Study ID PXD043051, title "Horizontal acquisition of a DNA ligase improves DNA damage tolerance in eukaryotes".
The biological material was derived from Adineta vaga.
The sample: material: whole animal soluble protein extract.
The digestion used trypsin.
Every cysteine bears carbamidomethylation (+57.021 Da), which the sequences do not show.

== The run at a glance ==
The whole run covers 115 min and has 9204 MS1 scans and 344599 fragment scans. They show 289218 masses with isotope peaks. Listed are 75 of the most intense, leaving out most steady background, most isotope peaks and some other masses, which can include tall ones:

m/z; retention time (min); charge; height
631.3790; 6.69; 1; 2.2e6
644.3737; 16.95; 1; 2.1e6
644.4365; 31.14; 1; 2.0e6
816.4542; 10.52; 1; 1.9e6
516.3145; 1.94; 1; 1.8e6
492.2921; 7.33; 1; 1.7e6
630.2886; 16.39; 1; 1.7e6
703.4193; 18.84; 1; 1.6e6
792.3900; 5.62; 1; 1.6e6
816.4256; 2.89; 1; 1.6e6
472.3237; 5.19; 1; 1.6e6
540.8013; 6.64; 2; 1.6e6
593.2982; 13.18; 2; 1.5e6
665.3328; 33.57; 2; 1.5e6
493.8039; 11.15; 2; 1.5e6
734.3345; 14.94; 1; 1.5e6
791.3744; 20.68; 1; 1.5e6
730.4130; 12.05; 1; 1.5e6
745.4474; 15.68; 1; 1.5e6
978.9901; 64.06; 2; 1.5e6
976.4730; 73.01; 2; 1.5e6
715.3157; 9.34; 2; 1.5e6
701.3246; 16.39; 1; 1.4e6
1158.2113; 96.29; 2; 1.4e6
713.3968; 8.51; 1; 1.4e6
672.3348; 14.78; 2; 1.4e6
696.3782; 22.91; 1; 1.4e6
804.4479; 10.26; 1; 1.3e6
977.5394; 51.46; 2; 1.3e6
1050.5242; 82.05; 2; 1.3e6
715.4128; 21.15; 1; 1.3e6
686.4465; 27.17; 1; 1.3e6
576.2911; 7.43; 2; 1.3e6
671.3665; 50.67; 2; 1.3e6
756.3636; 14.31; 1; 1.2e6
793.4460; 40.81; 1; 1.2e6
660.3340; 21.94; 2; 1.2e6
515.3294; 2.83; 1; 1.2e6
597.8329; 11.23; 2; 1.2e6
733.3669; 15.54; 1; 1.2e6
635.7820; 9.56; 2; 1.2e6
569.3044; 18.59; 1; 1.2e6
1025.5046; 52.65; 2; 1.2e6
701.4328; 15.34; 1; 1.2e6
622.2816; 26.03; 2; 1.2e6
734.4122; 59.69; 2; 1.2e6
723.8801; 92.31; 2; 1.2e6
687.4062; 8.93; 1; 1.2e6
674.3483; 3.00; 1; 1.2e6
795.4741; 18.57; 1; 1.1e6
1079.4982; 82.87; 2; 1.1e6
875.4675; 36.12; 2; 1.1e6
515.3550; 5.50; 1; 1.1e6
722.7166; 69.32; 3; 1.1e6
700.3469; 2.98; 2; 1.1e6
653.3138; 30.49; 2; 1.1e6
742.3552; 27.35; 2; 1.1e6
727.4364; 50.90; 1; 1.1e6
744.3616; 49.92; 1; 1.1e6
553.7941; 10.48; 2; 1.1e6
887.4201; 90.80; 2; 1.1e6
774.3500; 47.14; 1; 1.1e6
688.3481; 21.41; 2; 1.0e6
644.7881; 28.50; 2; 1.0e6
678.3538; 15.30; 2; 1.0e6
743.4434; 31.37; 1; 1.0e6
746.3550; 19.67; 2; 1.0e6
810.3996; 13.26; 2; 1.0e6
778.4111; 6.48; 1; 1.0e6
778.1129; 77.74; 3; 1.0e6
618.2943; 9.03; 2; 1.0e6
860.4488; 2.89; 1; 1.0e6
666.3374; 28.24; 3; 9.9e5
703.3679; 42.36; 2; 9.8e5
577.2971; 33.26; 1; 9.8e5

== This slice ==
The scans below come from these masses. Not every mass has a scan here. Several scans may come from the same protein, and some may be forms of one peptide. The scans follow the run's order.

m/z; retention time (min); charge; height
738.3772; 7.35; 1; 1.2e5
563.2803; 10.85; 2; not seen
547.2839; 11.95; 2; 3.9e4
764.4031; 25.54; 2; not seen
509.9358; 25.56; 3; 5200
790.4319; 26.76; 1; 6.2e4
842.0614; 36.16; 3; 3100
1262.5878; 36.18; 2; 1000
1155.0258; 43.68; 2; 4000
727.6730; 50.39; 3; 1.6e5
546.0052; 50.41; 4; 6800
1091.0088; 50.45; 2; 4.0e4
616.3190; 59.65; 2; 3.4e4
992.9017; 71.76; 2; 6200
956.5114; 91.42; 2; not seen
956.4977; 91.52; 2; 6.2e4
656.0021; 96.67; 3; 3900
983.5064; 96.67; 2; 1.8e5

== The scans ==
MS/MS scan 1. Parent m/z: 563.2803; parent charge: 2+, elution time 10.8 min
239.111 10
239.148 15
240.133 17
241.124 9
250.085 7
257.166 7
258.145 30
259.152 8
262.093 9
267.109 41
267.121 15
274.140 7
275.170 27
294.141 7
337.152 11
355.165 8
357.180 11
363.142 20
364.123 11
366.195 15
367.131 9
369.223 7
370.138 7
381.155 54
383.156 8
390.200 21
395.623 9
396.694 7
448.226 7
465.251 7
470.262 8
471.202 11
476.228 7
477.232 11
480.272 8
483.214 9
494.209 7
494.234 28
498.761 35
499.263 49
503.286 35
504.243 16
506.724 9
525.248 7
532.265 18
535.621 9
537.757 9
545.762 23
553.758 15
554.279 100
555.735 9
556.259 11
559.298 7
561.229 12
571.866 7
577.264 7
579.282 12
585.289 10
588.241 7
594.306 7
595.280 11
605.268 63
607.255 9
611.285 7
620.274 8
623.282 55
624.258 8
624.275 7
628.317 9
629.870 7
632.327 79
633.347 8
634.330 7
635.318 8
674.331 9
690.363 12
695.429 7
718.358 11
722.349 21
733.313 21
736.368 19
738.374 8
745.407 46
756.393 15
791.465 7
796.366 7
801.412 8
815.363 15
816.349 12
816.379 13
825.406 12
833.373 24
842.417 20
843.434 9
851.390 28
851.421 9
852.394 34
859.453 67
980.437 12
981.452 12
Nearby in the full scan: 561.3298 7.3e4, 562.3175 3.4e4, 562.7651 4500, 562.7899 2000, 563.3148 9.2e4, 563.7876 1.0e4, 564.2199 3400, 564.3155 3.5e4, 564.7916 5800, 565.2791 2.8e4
Proposed peptide: none found

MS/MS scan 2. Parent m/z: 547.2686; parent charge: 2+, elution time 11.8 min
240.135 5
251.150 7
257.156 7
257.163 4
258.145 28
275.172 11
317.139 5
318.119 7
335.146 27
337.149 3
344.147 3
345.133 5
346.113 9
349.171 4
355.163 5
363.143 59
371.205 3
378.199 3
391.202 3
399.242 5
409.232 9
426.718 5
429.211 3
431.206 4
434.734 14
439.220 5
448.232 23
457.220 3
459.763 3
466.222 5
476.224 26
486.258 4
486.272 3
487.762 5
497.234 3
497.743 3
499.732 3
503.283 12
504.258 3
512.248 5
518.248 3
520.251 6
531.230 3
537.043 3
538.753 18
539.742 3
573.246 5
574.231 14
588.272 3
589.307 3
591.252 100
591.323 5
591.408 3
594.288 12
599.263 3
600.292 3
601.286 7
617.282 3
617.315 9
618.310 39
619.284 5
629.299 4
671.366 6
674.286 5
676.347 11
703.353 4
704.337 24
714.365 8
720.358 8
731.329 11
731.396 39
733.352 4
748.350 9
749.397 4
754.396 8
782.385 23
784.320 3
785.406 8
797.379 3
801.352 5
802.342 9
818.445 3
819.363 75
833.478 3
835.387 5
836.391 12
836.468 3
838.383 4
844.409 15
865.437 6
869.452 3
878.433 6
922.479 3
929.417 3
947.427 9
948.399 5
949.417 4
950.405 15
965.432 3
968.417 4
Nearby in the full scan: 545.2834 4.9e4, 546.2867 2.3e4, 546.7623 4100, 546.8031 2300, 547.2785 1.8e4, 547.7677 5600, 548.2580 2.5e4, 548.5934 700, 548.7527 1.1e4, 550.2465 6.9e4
Proposed peptide: [Glu->pyro-Glu]-ENHLDIDQK [75%]; else something unlisted [25%]
Source protein: inorganic diphosphatase (EDS130_LOCUS16922, A0A814JPP4, Adineta ricciae), if the peptide is right
Annotation: y2 275.172, y4 503.283, y5 618.310, y6 731.396, y7 2+ 434.734, b3 363.143, b4 476.224, b5 591.252, b6 704.337, b7 819.363, b8 947.427, y2-H2O 257.163, y2-NH3 258.145, y4-NH3 486.258, y5-NH3 601.286, y6-NH3 714.365, b3-H2O 345.133, b3-NH3 346.113, b5-H2O 573.246, b5-NH3 574.231, b7-H2O 801.352, b7-NH3 802.342, b8-H2O 929.417, a3 335.146, a4 448.232, a6 676.347, prec-NH3 2+ 538.753, internal-HL 251.150, internal-DID 344.147

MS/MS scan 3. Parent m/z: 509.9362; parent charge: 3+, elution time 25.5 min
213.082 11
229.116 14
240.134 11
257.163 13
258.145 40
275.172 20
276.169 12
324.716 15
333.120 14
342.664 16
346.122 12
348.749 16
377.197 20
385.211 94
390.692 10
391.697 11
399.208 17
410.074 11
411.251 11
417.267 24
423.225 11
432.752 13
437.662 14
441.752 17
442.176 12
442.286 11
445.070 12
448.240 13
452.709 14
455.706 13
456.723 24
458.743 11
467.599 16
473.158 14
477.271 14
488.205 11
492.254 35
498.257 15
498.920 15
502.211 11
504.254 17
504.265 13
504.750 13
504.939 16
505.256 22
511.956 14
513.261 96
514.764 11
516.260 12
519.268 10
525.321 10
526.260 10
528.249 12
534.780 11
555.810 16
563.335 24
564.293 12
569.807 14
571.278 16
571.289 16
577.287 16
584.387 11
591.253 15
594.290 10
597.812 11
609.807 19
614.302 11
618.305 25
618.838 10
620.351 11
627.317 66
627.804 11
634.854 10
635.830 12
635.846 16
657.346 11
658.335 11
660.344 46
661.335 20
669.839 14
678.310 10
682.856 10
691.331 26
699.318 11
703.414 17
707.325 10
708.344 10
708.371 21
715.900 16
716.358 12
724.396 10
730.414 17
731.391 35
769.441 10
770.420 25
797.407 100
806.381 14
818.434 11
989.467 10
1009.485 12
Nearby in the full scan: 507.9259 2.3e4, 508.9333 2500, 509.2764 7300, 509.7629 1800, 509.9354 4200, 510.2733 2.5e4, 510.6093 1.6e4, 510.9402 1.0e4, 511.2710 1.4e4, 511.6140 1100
Proposed peptide: IFRENHLDIDQK [99%]
Source protein: inorganic diphosphatase (EDS130_LOCUS16922, A0A814JPP4, Adineta ricciae)
Annotation: y2 275.172, y5 618.305, y6 731.391, b3 417.267, b5 660.344, b6 797.407, b6 2+ 399.208, b8 2+ 513.261, b9 2+ 569.807, b10 2+ 627.317, y2-H2O 257.163, y2-NH3 258.145, b6-NH3 2+ 390.692, b8-H2O 2+ 504.254, b8-NH3 2+ 504.750, prec-NH3 3+ 504.265

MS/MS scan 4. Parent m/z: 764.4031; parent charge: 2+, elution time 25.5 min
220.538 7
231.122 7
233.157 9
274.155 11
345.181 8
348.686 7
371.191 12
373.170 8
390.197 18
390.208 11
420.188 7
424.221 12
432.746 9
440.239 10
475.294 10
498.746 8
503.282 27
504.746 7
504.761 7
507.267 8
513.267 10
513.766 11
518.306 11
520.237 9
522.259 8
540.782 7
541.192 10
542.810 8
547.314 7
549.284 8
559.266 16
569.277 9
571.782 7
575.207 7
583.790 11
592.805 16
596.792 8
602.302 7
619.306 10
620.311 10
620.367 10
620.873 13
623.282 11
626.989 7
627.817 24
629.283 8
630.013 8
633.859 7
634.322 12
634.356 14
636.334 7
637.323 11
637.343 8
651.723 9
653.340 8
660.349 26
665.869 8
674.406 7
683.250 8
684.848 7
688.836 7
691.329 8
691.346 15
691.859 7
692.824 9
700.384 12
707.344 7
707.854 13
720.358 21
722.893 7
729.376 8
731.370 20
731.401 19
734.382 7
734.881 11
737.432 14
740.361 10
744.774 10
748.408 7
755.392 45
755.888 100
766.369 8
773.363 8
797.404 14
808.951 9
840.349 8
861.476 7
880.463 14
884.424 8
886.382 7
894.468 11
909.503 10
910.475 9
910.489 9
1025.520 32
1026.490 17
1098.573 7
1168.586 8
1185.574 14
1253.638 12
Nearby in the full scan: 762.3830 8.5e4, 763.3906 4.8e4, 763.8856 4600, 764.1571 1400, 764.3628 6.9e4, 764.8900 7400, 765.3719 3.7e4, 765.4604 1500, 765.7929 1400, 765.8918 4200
The same neutral mass as scan 3, at another charge and at about the same time. Recurring here: scan 3's b5, b6, b8 2+ and y6.
Proposed peptide: IFRENHLDIDQK [99%]
Source protein: inorganic diphosphatase (EDS130_LOCUS16922, A0A814JPP4, Adineta ricciae)
Annotation: y3 390.197, y4 503.282, y6 731.401, y10 2+ 634.322, y11 2+ 707.854, b5 660.349, b6 797.404, b7 910.489, b8 1025.520, b8 2+ 513.267, b10 1253.638, b11 2+ 691.346, y3-NH3 373.170, b8-NH3 2+ 504.746, prec-H2O 2+ 755.392, prec-NH3 2+ 755.888, b8 2+ M+1 513.766

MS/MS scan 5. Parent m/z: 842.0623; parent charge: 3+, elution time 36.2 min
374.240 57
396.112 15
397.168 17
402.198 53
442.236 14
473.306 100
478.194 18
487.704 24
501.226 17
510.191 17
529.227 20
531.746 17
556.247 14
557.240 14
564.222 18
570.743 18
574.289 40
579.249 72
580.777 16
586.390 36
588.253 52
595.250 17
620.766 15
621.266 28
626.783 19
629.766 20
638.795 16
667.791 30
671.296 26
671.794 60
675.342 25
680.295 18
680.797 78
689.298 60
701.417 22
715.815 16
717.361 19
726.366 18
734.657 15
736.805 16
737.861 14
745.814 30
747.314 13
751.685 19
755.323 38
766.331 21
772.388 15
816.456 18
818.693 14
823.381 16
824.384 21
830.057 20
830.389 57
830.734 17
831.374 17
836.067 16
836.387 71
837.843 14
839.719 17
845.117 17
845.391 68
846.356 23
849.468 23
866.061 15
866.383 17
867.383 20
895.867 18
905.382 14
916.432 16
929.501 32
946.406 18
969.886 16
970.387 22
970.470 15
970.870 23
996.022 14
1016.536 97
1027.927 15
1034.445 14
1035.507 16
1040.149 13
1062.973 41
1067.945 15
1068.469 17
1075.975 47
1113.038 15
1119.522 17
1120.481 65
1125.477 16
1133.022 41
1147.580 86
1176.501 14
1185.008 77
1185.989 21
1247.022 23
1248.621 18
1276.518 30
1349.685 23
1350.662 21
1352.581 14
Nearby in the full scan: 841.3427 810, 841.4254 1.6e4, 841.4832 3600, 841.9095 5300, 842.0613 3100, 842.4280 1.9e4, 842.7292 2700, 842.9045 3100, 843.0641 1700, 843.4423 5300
Proposed peptide: SKADCPNAETTTTMSNNDIVINK [99%]
Source protein: Uncharacterized protein (JYZ213_LOCUS29749, A0A815A2K2, Adineta steineri)
Annotation: y3 374.240, y4 473.306, y5 586.390, y6 701.417, y8 929.501, y9 1016.536, y10 1147.580, y10 2+ 574.289, y11 1248.621, y12 1349.685, y12 2+ 675.342, y20 2+ 1119.522, b4 402.198, b11 2+ 588.253, b13 2+ 689.298, b18 2+ 969.886, b20 2+ 1075.975, y13-NH3 2+ 717.361, b7-H2O 755.323, b9-H2O 2+ 478.194, b11-H2O 2+ 579.249, b12-H2O 2+ 629.766, b13-H2O 2+ 680.295, b13-NH3 2+ 680.797, b14-H2O 2+ 745.814, b16-H2O 2+ 846.356, prec-H2O 3+ 836.067, prec-NH3 3+ 836.387, b18 2+ M+1 970.387

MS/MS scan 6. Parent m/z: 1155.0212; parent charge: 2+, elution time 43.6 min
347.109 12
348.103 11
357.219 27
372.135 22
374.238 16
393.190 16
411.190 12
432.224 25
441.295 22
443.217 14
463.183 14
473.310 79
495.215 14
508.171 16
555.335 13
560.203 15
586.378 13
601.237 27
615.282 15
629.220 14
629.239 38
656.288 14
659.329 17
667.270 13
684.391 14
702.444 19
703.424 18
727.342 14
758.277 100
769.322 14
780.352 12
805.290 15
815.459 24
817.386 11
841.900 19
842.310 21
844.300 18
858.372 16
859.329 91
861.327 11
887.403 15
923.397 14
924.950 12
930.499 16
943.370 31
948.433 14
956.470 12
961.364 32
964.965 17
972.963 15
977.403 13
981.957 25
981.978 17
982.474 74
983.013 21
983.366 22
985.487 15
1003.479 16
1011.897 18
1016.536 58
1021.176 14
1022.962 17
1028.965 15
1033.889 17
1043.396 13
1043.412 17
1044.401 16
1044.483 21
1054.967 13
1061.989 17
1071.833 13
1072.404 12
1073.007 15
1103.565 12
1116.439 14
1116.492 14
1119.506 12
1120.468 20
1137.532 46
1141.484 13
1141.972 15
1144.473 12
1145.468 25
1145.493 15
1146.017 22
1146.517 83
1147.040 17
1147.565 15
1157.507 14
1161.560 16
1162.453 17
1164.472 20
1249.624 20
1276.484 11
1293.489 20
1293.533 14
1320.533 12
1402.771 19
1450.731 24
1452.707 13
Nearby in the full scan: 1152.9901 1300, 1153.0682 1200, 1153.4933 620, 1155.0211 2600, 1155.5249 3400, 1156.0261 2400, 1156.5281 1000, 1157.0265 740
Against scan 5, the neutral mass is about 215.14 Da lighter. The peaks in common include scan 5's y3, y4, y9, y10 and y20 2+.
Proposed peptide: ADCPNAETTTTMSNNDIVINK [99%]
Source protein: Uncharacterized protein (JYZ213_LOCUS29749, A0A815A2K2, Adineta steineri)
Annotation: y3 374.238, y4 473.310, y7 815.459, y9 1016.536, y10 1147.565, y13 1450.731, y18 2+ 981.978, y19 2+ 1061.989, y20 2+ 1119.506, b3 347.109, b6 629.239, b7 758.277, b8 859.329, b11 1162.453, b12 1293.489, y3-NH3 357.219, y6-NH3 684.391, y17-NH3 2+ 924.950, y18-H2O 2+ 972.963, b8-NH3 842.310, b10-H2O 1043.412, b10-NH3 1044.401, b11-H2O 1144.473, b12-NH3 1276.484, a6 601.237, prec-H2O 2+ 1146.017, prec-NH3 2+ 1146.517, internal-CPN 372.135

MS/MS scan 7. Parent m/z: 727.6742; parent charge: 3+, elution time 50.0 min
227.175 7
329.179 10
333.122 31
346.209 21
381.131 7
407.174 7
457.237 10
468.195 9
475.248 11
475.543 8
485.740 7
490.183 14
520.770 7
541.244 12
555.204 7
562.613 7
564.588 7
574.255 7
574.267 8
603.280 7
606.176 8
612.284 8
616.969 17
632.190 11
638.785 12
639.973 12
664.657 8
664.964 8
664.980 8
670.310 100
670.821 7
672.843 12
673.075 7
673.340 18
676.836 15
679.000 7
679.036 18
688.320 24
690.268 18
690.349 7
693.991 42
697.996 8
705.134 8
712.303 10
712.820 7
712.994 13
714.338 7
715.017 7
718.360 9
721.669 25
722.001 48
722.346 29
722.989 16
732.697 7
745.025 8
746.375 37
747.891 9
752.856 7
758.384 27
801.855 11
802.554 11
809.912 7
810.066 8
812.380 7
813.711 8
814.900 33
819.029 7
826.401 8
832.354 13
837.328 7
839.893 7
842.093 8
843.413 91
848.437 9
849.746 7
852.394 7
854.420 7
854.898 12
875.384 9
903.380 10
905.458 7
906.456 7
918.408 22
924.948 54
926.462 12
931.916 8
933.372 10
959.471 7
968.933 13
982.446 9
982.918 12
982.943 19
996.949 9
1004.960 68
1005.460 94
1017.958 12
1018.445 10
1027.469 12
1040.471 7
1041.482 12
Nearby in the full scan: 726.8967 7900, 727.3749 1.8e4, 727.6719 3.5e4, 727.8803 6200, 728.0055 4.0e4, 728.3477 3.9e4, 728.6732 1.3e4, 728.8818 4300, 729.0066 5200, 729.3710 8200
Proposed peptide: TACYGHFGRPEFPWEQAK [99%]
Source protein: S-adenosylmethionine synthase (OKA104_LOCUS16614, A0A818ZD31, Adineta steineri)
Annotation: y3 346.209, y4 475.248, y6 758.384, y7 905.458, y11 2+ 672.843, y12 2+ 746.375, y13 2+ 814.900, y14 2+ 843.413, y15 2+ 924.948, y15 3+ 616.969, y16 2+ 1004.960, y16 3+ 670.310, y17 2+ 1040.471, y17 3+ 693.991, b3 333.122, b6 690.268, b7 837.328, b10 2+ 574.255, b11 2+ 638.785, b12 2+ 712.303, b15 2+ 918.408, b16 2+ 982.446, b17 2+ 1017.958, y3-NH3 329.179, y4-H2O 457.237, prec-H2O 3+ 721.669, prec-NH3 3+ 722.001, internal-PWEQ 541.244, y11 2+ M+1 673.340, y7 M+1 906.456, b16 2+ M+1 982.943, y16 2+ M+1 1005.460

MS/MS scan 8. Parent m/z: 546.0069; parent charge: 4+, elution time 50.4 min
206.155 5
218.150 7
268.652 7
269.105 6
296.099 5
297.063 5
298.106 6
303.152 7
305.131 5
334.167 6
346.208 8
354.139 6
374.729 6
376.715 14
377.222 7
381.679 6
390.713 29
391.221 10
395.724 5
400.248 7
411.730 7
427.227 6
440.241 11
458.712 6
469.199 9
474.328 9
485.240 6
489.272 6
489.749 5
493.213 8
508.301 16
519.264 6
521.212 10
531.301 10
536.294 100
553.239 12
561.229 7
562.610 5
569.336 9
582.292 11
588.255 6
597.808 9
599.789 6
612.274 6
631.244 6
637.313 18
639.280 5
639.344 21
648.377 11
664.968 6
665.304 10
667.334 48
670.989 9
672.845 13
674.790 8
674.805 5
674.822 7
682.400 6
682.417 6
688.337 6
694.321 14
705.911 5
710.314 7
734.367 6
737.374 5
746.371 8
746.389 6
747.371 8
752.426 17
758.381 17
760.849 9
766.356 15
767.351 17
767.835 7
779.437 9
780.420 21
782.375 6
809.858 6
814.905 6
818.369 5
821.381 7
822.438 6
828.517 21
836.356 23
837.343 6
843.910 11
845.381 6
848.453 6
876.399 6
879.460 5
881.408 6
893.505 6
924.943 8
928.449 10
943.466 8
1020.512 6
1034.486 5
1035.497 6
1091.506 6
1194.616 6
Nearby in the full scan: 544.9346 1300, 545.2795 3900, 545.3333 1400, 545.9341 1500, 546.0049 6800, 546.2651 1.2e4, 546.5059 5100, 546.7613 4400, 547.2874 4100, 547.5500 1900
The same neutral mass as scan 7, in a different charge state and at about the same time. Recurring here: that scan's b7, y3, y6, y11 2+, y12 2+, y13 2+ and y15 2+.
Proposed peptide: TACYGHFGRPEFPWEQAK [90%]
Source protein: S-adenosylmethionine synthase (OKA104_LOCUS16614, A0A818ZD31, Adineta steineri)
Annotation: y2 218.150, y3 346.208, y6 758.381, y8 1034.486, y11 2+ 672.845, y12 2+ 746.371, y13 2+ 814.905, y14 3+ 562.610, y15 2+ 924.943, b7 837.343, b13 2+ 760.849, y12-H2O 2+ 737.374, b14-NH3 2+ 845.381, a3 305.131, y8 M+1 1035.497

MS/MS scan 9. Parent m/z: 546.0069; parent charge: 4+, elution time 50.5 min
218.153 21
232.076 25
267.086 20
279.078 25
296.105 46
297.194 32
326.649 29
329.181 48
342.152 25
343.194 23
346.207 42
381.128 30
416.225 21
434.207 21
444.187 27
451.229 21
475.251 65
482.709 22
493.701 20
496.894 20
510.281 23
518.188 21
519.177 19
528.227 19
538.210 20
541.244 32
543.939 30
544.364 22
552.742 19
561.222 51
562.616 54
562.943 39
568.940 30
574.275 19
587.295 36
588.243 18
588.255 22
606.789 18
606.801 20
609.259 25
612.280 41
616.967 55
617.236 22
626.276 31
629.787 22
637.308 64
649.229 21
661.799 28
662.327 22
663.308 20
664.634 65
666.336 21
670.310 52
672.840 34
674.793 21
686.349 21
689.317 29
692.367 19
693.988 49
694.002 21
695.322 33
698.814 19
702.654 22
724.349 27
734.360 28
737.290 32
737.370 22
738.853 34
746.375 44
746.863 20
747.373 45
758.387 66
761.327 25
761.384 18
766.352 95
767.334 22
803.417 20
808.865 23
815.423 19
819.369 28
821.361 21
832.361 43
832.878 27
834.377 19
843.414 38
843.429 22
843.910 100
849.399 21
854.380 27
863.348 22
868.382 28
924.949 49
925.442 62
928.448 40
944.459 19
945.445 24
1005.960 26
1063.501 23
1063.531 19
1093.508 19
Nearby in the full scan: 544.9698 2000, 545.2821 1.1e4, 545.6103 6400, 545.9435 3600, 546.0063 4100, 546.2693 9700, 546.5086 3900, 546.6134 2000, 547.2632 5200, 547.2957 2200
Same precursor as scan 8 and at about the same time. The peaks in common include scan 8's y2, y3, y6, y11 2+, y12 2+, y14 3+ and y15 2+.
Proposed peptide: TACYGHFGRPEFPWEQAK [99%]
Source protein: S-adenosylmethionine synthase (OKA104_LOCUS16614, A0A818ZD31, Adineta steineri)
Annotation: y2 218.153, y3 346.207, y4 475.251, y6 758.387, y11 2+ 672.840, y12 2+ 746.375, y14 2+ 843.414, y14 3+ 562.616, y15 2+ 924.949, y15 3+ 616.967, y16 3+ 670.310, y17 3+ 693.988, y3-NH3 329.181, y12-H2O 2+ 737.370, internal-WEQ 444.187, internal-PWEQ 541.244, internal-PWEQA 612.280

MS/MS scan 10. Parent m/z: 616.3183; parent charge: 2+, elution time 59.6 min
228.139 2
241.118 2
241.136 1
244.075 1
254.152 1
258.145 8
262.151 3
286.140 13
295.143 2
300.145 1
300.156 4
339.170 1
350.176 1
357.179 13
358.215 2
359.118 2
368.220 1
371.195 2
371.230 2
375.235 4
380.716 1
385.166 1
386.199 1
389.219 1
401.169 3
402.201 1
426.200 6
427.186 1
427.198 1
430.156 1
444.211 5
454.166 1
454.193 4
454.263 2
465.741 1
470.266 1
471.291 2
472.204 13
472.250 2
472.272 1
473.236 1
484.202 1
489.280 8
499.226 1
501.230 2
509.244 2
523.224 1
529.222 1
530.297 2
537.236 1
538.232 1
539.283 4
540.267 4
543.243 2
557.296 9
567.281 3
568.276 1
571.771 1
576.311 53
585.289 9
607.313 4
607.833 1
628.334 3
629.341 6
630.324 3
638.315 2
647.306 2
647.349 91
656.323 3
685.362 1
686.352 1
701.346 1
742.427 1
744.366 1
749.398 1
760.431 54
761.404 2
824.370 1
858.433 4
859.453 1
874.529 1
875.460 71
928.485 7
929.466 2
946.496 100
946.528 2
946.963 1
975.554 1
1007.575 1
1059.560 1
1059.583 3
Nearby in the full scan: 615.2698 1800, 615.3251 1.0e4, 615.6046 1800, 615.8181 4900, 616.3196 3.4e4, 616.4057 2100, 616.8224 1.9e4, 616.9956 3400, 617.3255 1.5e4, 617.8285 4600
Proposed peptide: unknown

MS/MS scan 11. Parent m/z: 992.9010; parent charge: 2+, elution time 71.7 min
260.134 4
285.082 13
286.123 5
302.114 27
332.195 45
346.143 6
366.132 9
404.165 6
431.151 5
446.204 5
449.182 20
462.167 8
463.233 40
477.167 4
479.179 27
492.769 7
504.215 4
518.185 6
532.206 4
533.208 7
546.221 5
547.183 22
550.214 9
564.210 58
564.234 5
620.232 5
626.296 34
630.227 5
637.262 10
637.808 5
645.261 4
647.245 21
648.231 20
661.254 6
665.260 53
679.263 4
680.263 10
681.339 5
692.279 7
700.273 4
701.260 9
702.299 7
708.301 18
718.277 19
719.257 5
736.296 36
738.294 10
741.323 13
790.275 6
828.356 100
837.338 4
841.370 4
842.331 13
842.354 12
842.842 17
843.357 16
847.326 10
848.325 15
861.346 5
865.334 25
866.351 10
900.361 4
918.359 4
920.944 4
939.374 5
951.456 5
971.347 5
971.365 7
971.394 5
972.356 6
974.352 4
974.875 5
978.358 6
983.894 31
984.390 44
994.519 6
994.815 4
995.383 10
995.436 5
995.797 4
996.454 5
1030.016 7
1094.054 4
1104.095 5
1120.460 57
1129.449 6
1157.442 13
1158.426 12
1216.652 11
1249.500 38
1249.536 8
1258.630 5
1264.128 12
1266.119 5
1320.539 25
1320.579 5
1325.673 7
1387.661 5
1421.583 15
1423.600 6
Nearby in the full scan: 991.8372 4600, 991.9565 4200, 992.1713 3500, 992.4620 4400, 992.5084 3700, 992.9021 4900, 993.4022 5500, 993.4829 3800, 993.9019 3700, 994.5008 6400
Proposed peptide: WDFDTAEEYSDYMGQK [98%]
Source protein: Uncharacterized protein (JYZ213_LOCUS29749, A0A815A2K2, Adineta steineri)
Annotation: y3 332.195, y4 463.233, y5 626.296, y6 741.323, y7 828.356, y9 1120.460, y10 1249.500, y11 1320.539, y12 1421.583, y14 2+ 842.354, b2 302.114, b3 449.182, b4 564.210, b5 665.260, b6 736.296, b7 865.334, b9 1157.442, y4-NH3 446.204, y12-H2O 2+ 702.299, b5-H2O 647.245, b6-H2O 718.277, b7-H2O 847.326, a5 637.262, a6 708.301, a7 837.338, a9 1129.449, prec-H2O 2+ 983.894, prec-NH3 2+ 984.390, internal-YSD 366.132, internal-DFDT 479.179

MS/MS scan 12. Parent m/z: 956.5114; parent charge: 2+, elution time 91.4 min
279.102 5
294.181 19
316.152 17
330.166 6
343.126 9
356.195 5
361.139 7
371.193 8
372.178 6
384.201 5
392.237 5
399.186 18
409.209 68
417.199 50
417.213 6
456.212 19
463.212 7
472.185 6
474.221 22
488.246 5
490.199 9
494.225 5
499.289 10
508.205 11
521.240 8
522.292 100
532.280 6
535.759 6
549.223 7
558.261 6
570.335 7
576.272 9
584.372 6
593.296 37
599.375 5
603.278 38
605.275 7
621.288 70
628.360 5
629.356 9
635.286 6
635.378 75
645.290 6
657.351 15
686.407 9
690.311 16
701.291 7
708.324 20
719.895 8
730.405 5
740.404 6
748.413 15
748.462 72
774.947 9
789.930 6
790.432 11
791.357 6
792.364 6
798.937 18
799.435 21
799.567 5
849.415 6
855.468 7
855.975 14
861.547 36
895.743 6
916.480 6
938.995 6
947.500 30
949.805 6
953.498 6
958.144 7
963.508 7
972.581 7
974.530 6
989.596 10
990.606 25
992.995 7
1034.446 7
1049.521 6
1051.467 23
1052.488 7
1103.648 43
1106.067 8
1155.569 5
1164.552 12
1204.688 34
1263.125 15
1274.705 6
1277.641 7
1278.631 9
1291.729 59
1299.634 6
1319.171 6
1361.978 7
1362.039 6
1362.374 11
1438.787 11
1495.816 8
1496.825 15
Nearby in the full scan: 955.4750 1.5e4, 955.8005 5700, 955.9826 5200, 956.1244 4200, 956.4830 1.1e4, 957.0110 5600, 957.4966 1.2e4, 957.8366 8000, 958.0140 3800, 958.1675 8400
Proposed peptide: no reliable match

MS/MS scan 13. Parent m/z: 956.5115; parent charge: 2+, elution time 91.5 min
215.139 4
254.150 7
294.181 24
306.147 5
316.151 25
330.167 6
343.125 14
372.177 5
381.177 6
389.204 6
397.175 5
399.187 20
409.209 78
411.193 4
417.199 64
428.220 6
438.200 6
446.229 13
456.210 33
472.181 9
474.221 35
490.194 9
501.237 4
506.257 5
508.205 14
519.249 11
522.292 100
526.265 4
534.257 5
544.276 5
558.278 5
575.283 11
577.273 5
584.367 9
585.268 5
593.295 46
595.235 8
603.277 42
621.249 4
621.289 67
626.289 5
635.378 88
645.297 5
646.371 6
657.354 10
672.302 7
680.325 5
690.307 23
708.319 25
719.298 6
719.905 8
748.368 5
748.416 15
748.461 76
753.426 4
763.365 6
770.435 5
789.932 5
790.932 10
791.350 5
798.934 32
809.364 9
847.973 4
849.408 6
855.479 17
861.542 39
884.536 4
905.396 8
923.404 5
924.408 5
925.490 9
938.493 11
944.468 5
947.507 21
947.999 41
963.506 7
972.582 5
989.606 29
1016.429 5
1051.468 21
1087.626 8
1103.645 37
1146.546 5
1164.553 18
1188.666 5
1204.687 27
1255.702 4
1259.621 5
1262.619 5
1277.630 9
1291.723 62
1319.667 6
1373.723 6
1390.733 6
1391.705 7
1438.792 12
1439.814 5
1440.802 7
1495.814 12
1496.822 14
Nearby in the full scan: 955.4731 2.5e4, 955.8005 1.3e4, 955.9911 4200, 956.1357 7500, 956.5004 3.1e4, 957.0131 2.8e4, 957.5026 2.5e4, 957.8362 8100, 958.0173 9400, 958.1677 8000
Proposed peptide: unidentified

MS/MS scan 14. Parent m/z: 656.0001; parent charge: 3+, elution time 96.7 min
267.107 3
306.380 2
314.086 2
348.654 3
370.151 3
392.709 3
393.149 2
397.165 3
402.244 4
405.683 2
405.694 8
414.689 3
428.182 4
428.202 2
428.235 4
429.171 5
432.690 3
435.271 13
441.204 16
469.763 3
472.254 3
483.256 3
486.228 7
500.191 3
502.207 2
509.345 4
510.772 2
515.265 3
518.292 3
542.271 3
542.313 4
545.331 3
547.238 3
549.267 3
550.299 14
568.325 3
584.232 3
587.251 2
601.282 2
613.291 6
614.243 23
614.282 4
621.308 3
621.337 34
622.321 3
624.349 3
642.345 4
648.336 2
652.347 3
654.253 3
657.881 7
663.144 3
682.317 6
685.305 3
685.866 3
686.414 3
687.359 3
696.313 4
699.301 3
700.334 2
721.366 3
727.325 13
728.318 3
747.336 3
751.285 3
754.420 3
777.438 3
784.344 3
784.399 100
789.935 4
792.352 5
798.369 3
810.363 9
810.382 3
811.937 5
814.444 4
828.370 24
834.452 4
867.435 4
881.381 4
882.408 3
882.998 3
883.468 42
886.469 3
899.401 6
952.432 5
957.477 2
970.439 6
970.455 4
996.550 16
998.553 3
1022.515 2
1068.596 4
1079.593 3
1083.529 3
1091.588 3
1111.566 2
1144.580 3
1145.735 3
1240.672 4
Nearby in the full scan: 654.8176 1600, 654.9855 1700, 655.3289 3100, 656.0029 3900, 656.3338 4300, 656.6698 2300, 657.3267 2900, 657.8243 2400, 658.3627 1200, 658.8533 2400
Proposed peptide: NPDTDAITAAIVYADFLR [70%]; else NPDTDAITAALVYADFLR [30%]
These differ only by I and L, which have the same mass.
Source protein: inorganic diphosphatase (EDS130_LOCUS16922, A0A814JPP4, Adineta ricciae)
Annotation, taking the likeliest candidate: y3 435.271, y4 550.299, y5 621.337, y6 784.399, y6 2+ 392.709, y7 883.468, y8 996.550, b4 428.182, b6 614.243, b7 727.325, b8 828.370, b9 899.401, b10 970.455, b11 1083.529, b8-H2O 810.363, b10-H2O 952.432

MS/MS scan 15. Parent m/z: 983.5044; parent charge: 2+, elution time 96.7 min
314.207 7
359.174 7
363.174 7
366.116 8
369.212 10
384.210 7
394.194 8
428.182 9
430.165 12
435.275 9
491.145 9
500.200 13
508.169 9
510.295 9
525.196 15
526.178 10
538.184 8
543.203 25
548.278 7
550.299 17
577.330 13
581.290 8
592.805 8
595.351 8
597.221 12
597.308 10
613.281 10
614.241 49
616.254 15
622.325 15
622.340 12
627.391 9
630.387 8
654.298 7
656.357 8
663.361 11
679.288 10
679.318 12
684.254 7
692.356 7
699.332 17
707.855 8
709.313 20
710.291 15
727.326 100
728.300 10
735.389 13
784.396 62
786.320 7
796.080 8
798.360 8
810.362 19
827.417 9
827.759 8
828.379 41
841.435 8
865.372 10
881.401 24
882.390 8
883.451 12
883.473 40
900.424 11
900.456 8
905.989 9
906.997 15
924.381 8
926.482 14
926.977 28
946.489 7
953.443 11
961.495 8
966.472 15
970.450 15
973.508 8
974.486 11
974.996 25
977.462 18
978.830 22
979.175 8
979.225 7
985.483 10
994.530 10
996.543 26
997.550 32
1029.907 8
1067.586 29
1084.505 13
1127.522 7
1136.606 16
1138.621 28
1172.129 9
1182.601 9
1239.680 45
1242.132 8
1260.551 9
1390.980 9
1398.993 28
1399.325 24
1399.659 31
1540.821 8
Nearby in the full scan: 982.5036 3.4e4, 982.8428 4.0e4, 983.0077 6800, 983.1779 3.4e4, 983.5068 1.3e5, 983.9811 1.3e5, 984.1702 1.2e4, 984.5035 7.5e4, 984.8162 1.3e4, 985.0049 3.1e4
Proposed peptide: NPDTDAITAAIVYADFLR [70%]; else NPDTDAITAALVYADFLR [30%]
These differ only by I and L, which have the same mass.
Source protein: inorganic diphosphatase (EDS130_LOCUS16922, A0A814JPP4, Adineta ricciae)
Annotation, taking the likeliest candidate: y3 435.275, y4 550.299, y6 784.396, y7 883.473, y8 996.543, y9 1067.586, y10 1138.621, y11 1239.680, y17 2+ 926.482, b4 428.182, b5 543.203, b6 614.241, b7 727.326, b8 828.379, b10 970.450, b12 1182.601, b5-H2O 525.196, b5-NH3 526.178, b6-NH3 597.221, b7-H2O 709.313, b7-NH3 710.291, b8-H2O 810.362, b9-H2O 881.401, b9-NH3 882.390, b14-NH3 1399.659, a7 699.332, prec-H2O 2+ 974.486, prec-NH3 2+ 974.996, internal-PDTDA 500.200, internal-PDTDAI 613.281, y17 2+ M+1 926.977, y8 M+1 997.550

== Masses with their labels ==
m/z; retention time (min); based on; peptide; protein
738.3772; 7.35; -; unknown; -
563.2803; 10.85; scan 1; unknown; -
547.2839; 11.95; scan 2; [Glu->pyro-Glu]-ENHLDIDQK (uncertain); inorganic diphosphatase (A0A814JPP4), if the peptide is right
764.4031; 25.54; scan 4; IFRENHLDIDQK; inorganic diphosphatase (A0A814JPP4)
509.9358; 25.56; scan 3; IFRENHLDIDQK; inorganic diphosphatase (A0A814JPP4)
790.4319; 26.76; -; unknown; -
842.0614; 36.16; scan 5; SKADCPNAETTTTMSNNDIVINK; Uncharacterized protein (A0A815A2K2)
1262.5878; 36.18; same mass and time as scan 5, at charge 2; SKADCPNAETTTTMSNNDIVINK; Uncharacterized protein (A0A815A2K2)
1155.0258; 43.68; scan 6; ADCPNAETTTTMSNNDIVINK; Uncharacterized protein (A0A815A2K2)
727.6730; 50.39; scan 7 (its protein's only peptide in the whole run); TACYGHFGRPEFPWEQAK; S-adenosylmethionine synthase (A0A818ZD31) (rests on one peptide)
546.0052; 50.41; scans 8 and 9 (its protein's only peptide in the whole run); TACYGHFGRPEFPWEQAK; S-adenosylmethionine synthase (A0A818ZD31) (rests on one peptide)
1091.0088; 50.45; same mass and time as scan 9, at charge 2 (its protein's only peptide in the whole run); TACYGHFGRPEFPWEQAK; S-adenosylmethionine synthase (A0A818ZD31) (rests on one peptide)
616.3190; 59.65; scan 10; unknown; -
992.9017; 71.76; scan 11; WDFDTAEEYSDYMGQK; Uncharacterized protein (A0A815A2K2)
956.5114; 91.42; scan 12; unknown; -
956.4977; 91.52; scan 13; unknown; -
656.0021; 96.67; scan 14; NPDTDAITAAIVYADFLR (I or L uncertain); inorganic diphosphatase (A0A814JPP4)
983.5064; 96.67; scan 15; NPDTDAITAAIVYADFLR (I or L uncertain); inorganic diphosphatase (A0A814JPP4)

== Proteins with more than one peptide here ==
- Scans 3, 4, 14 and 15: 2 peptides of inorganic diphosphatase (EDS130_LOCUS16922, A0A814JPP4, Adineta ricciae). These scans cover residues 15-32 and 130-141 of its 318 residues. Scan 2 may belong here too.
- Scans 5, 6 and 11: 3 peptides of Uncharacterized protein (JYZ213_LOCUS29749, A0A815A2K2, Adineta steineri). These scans cover residues 379-401 and 844-859 of its 928 residues.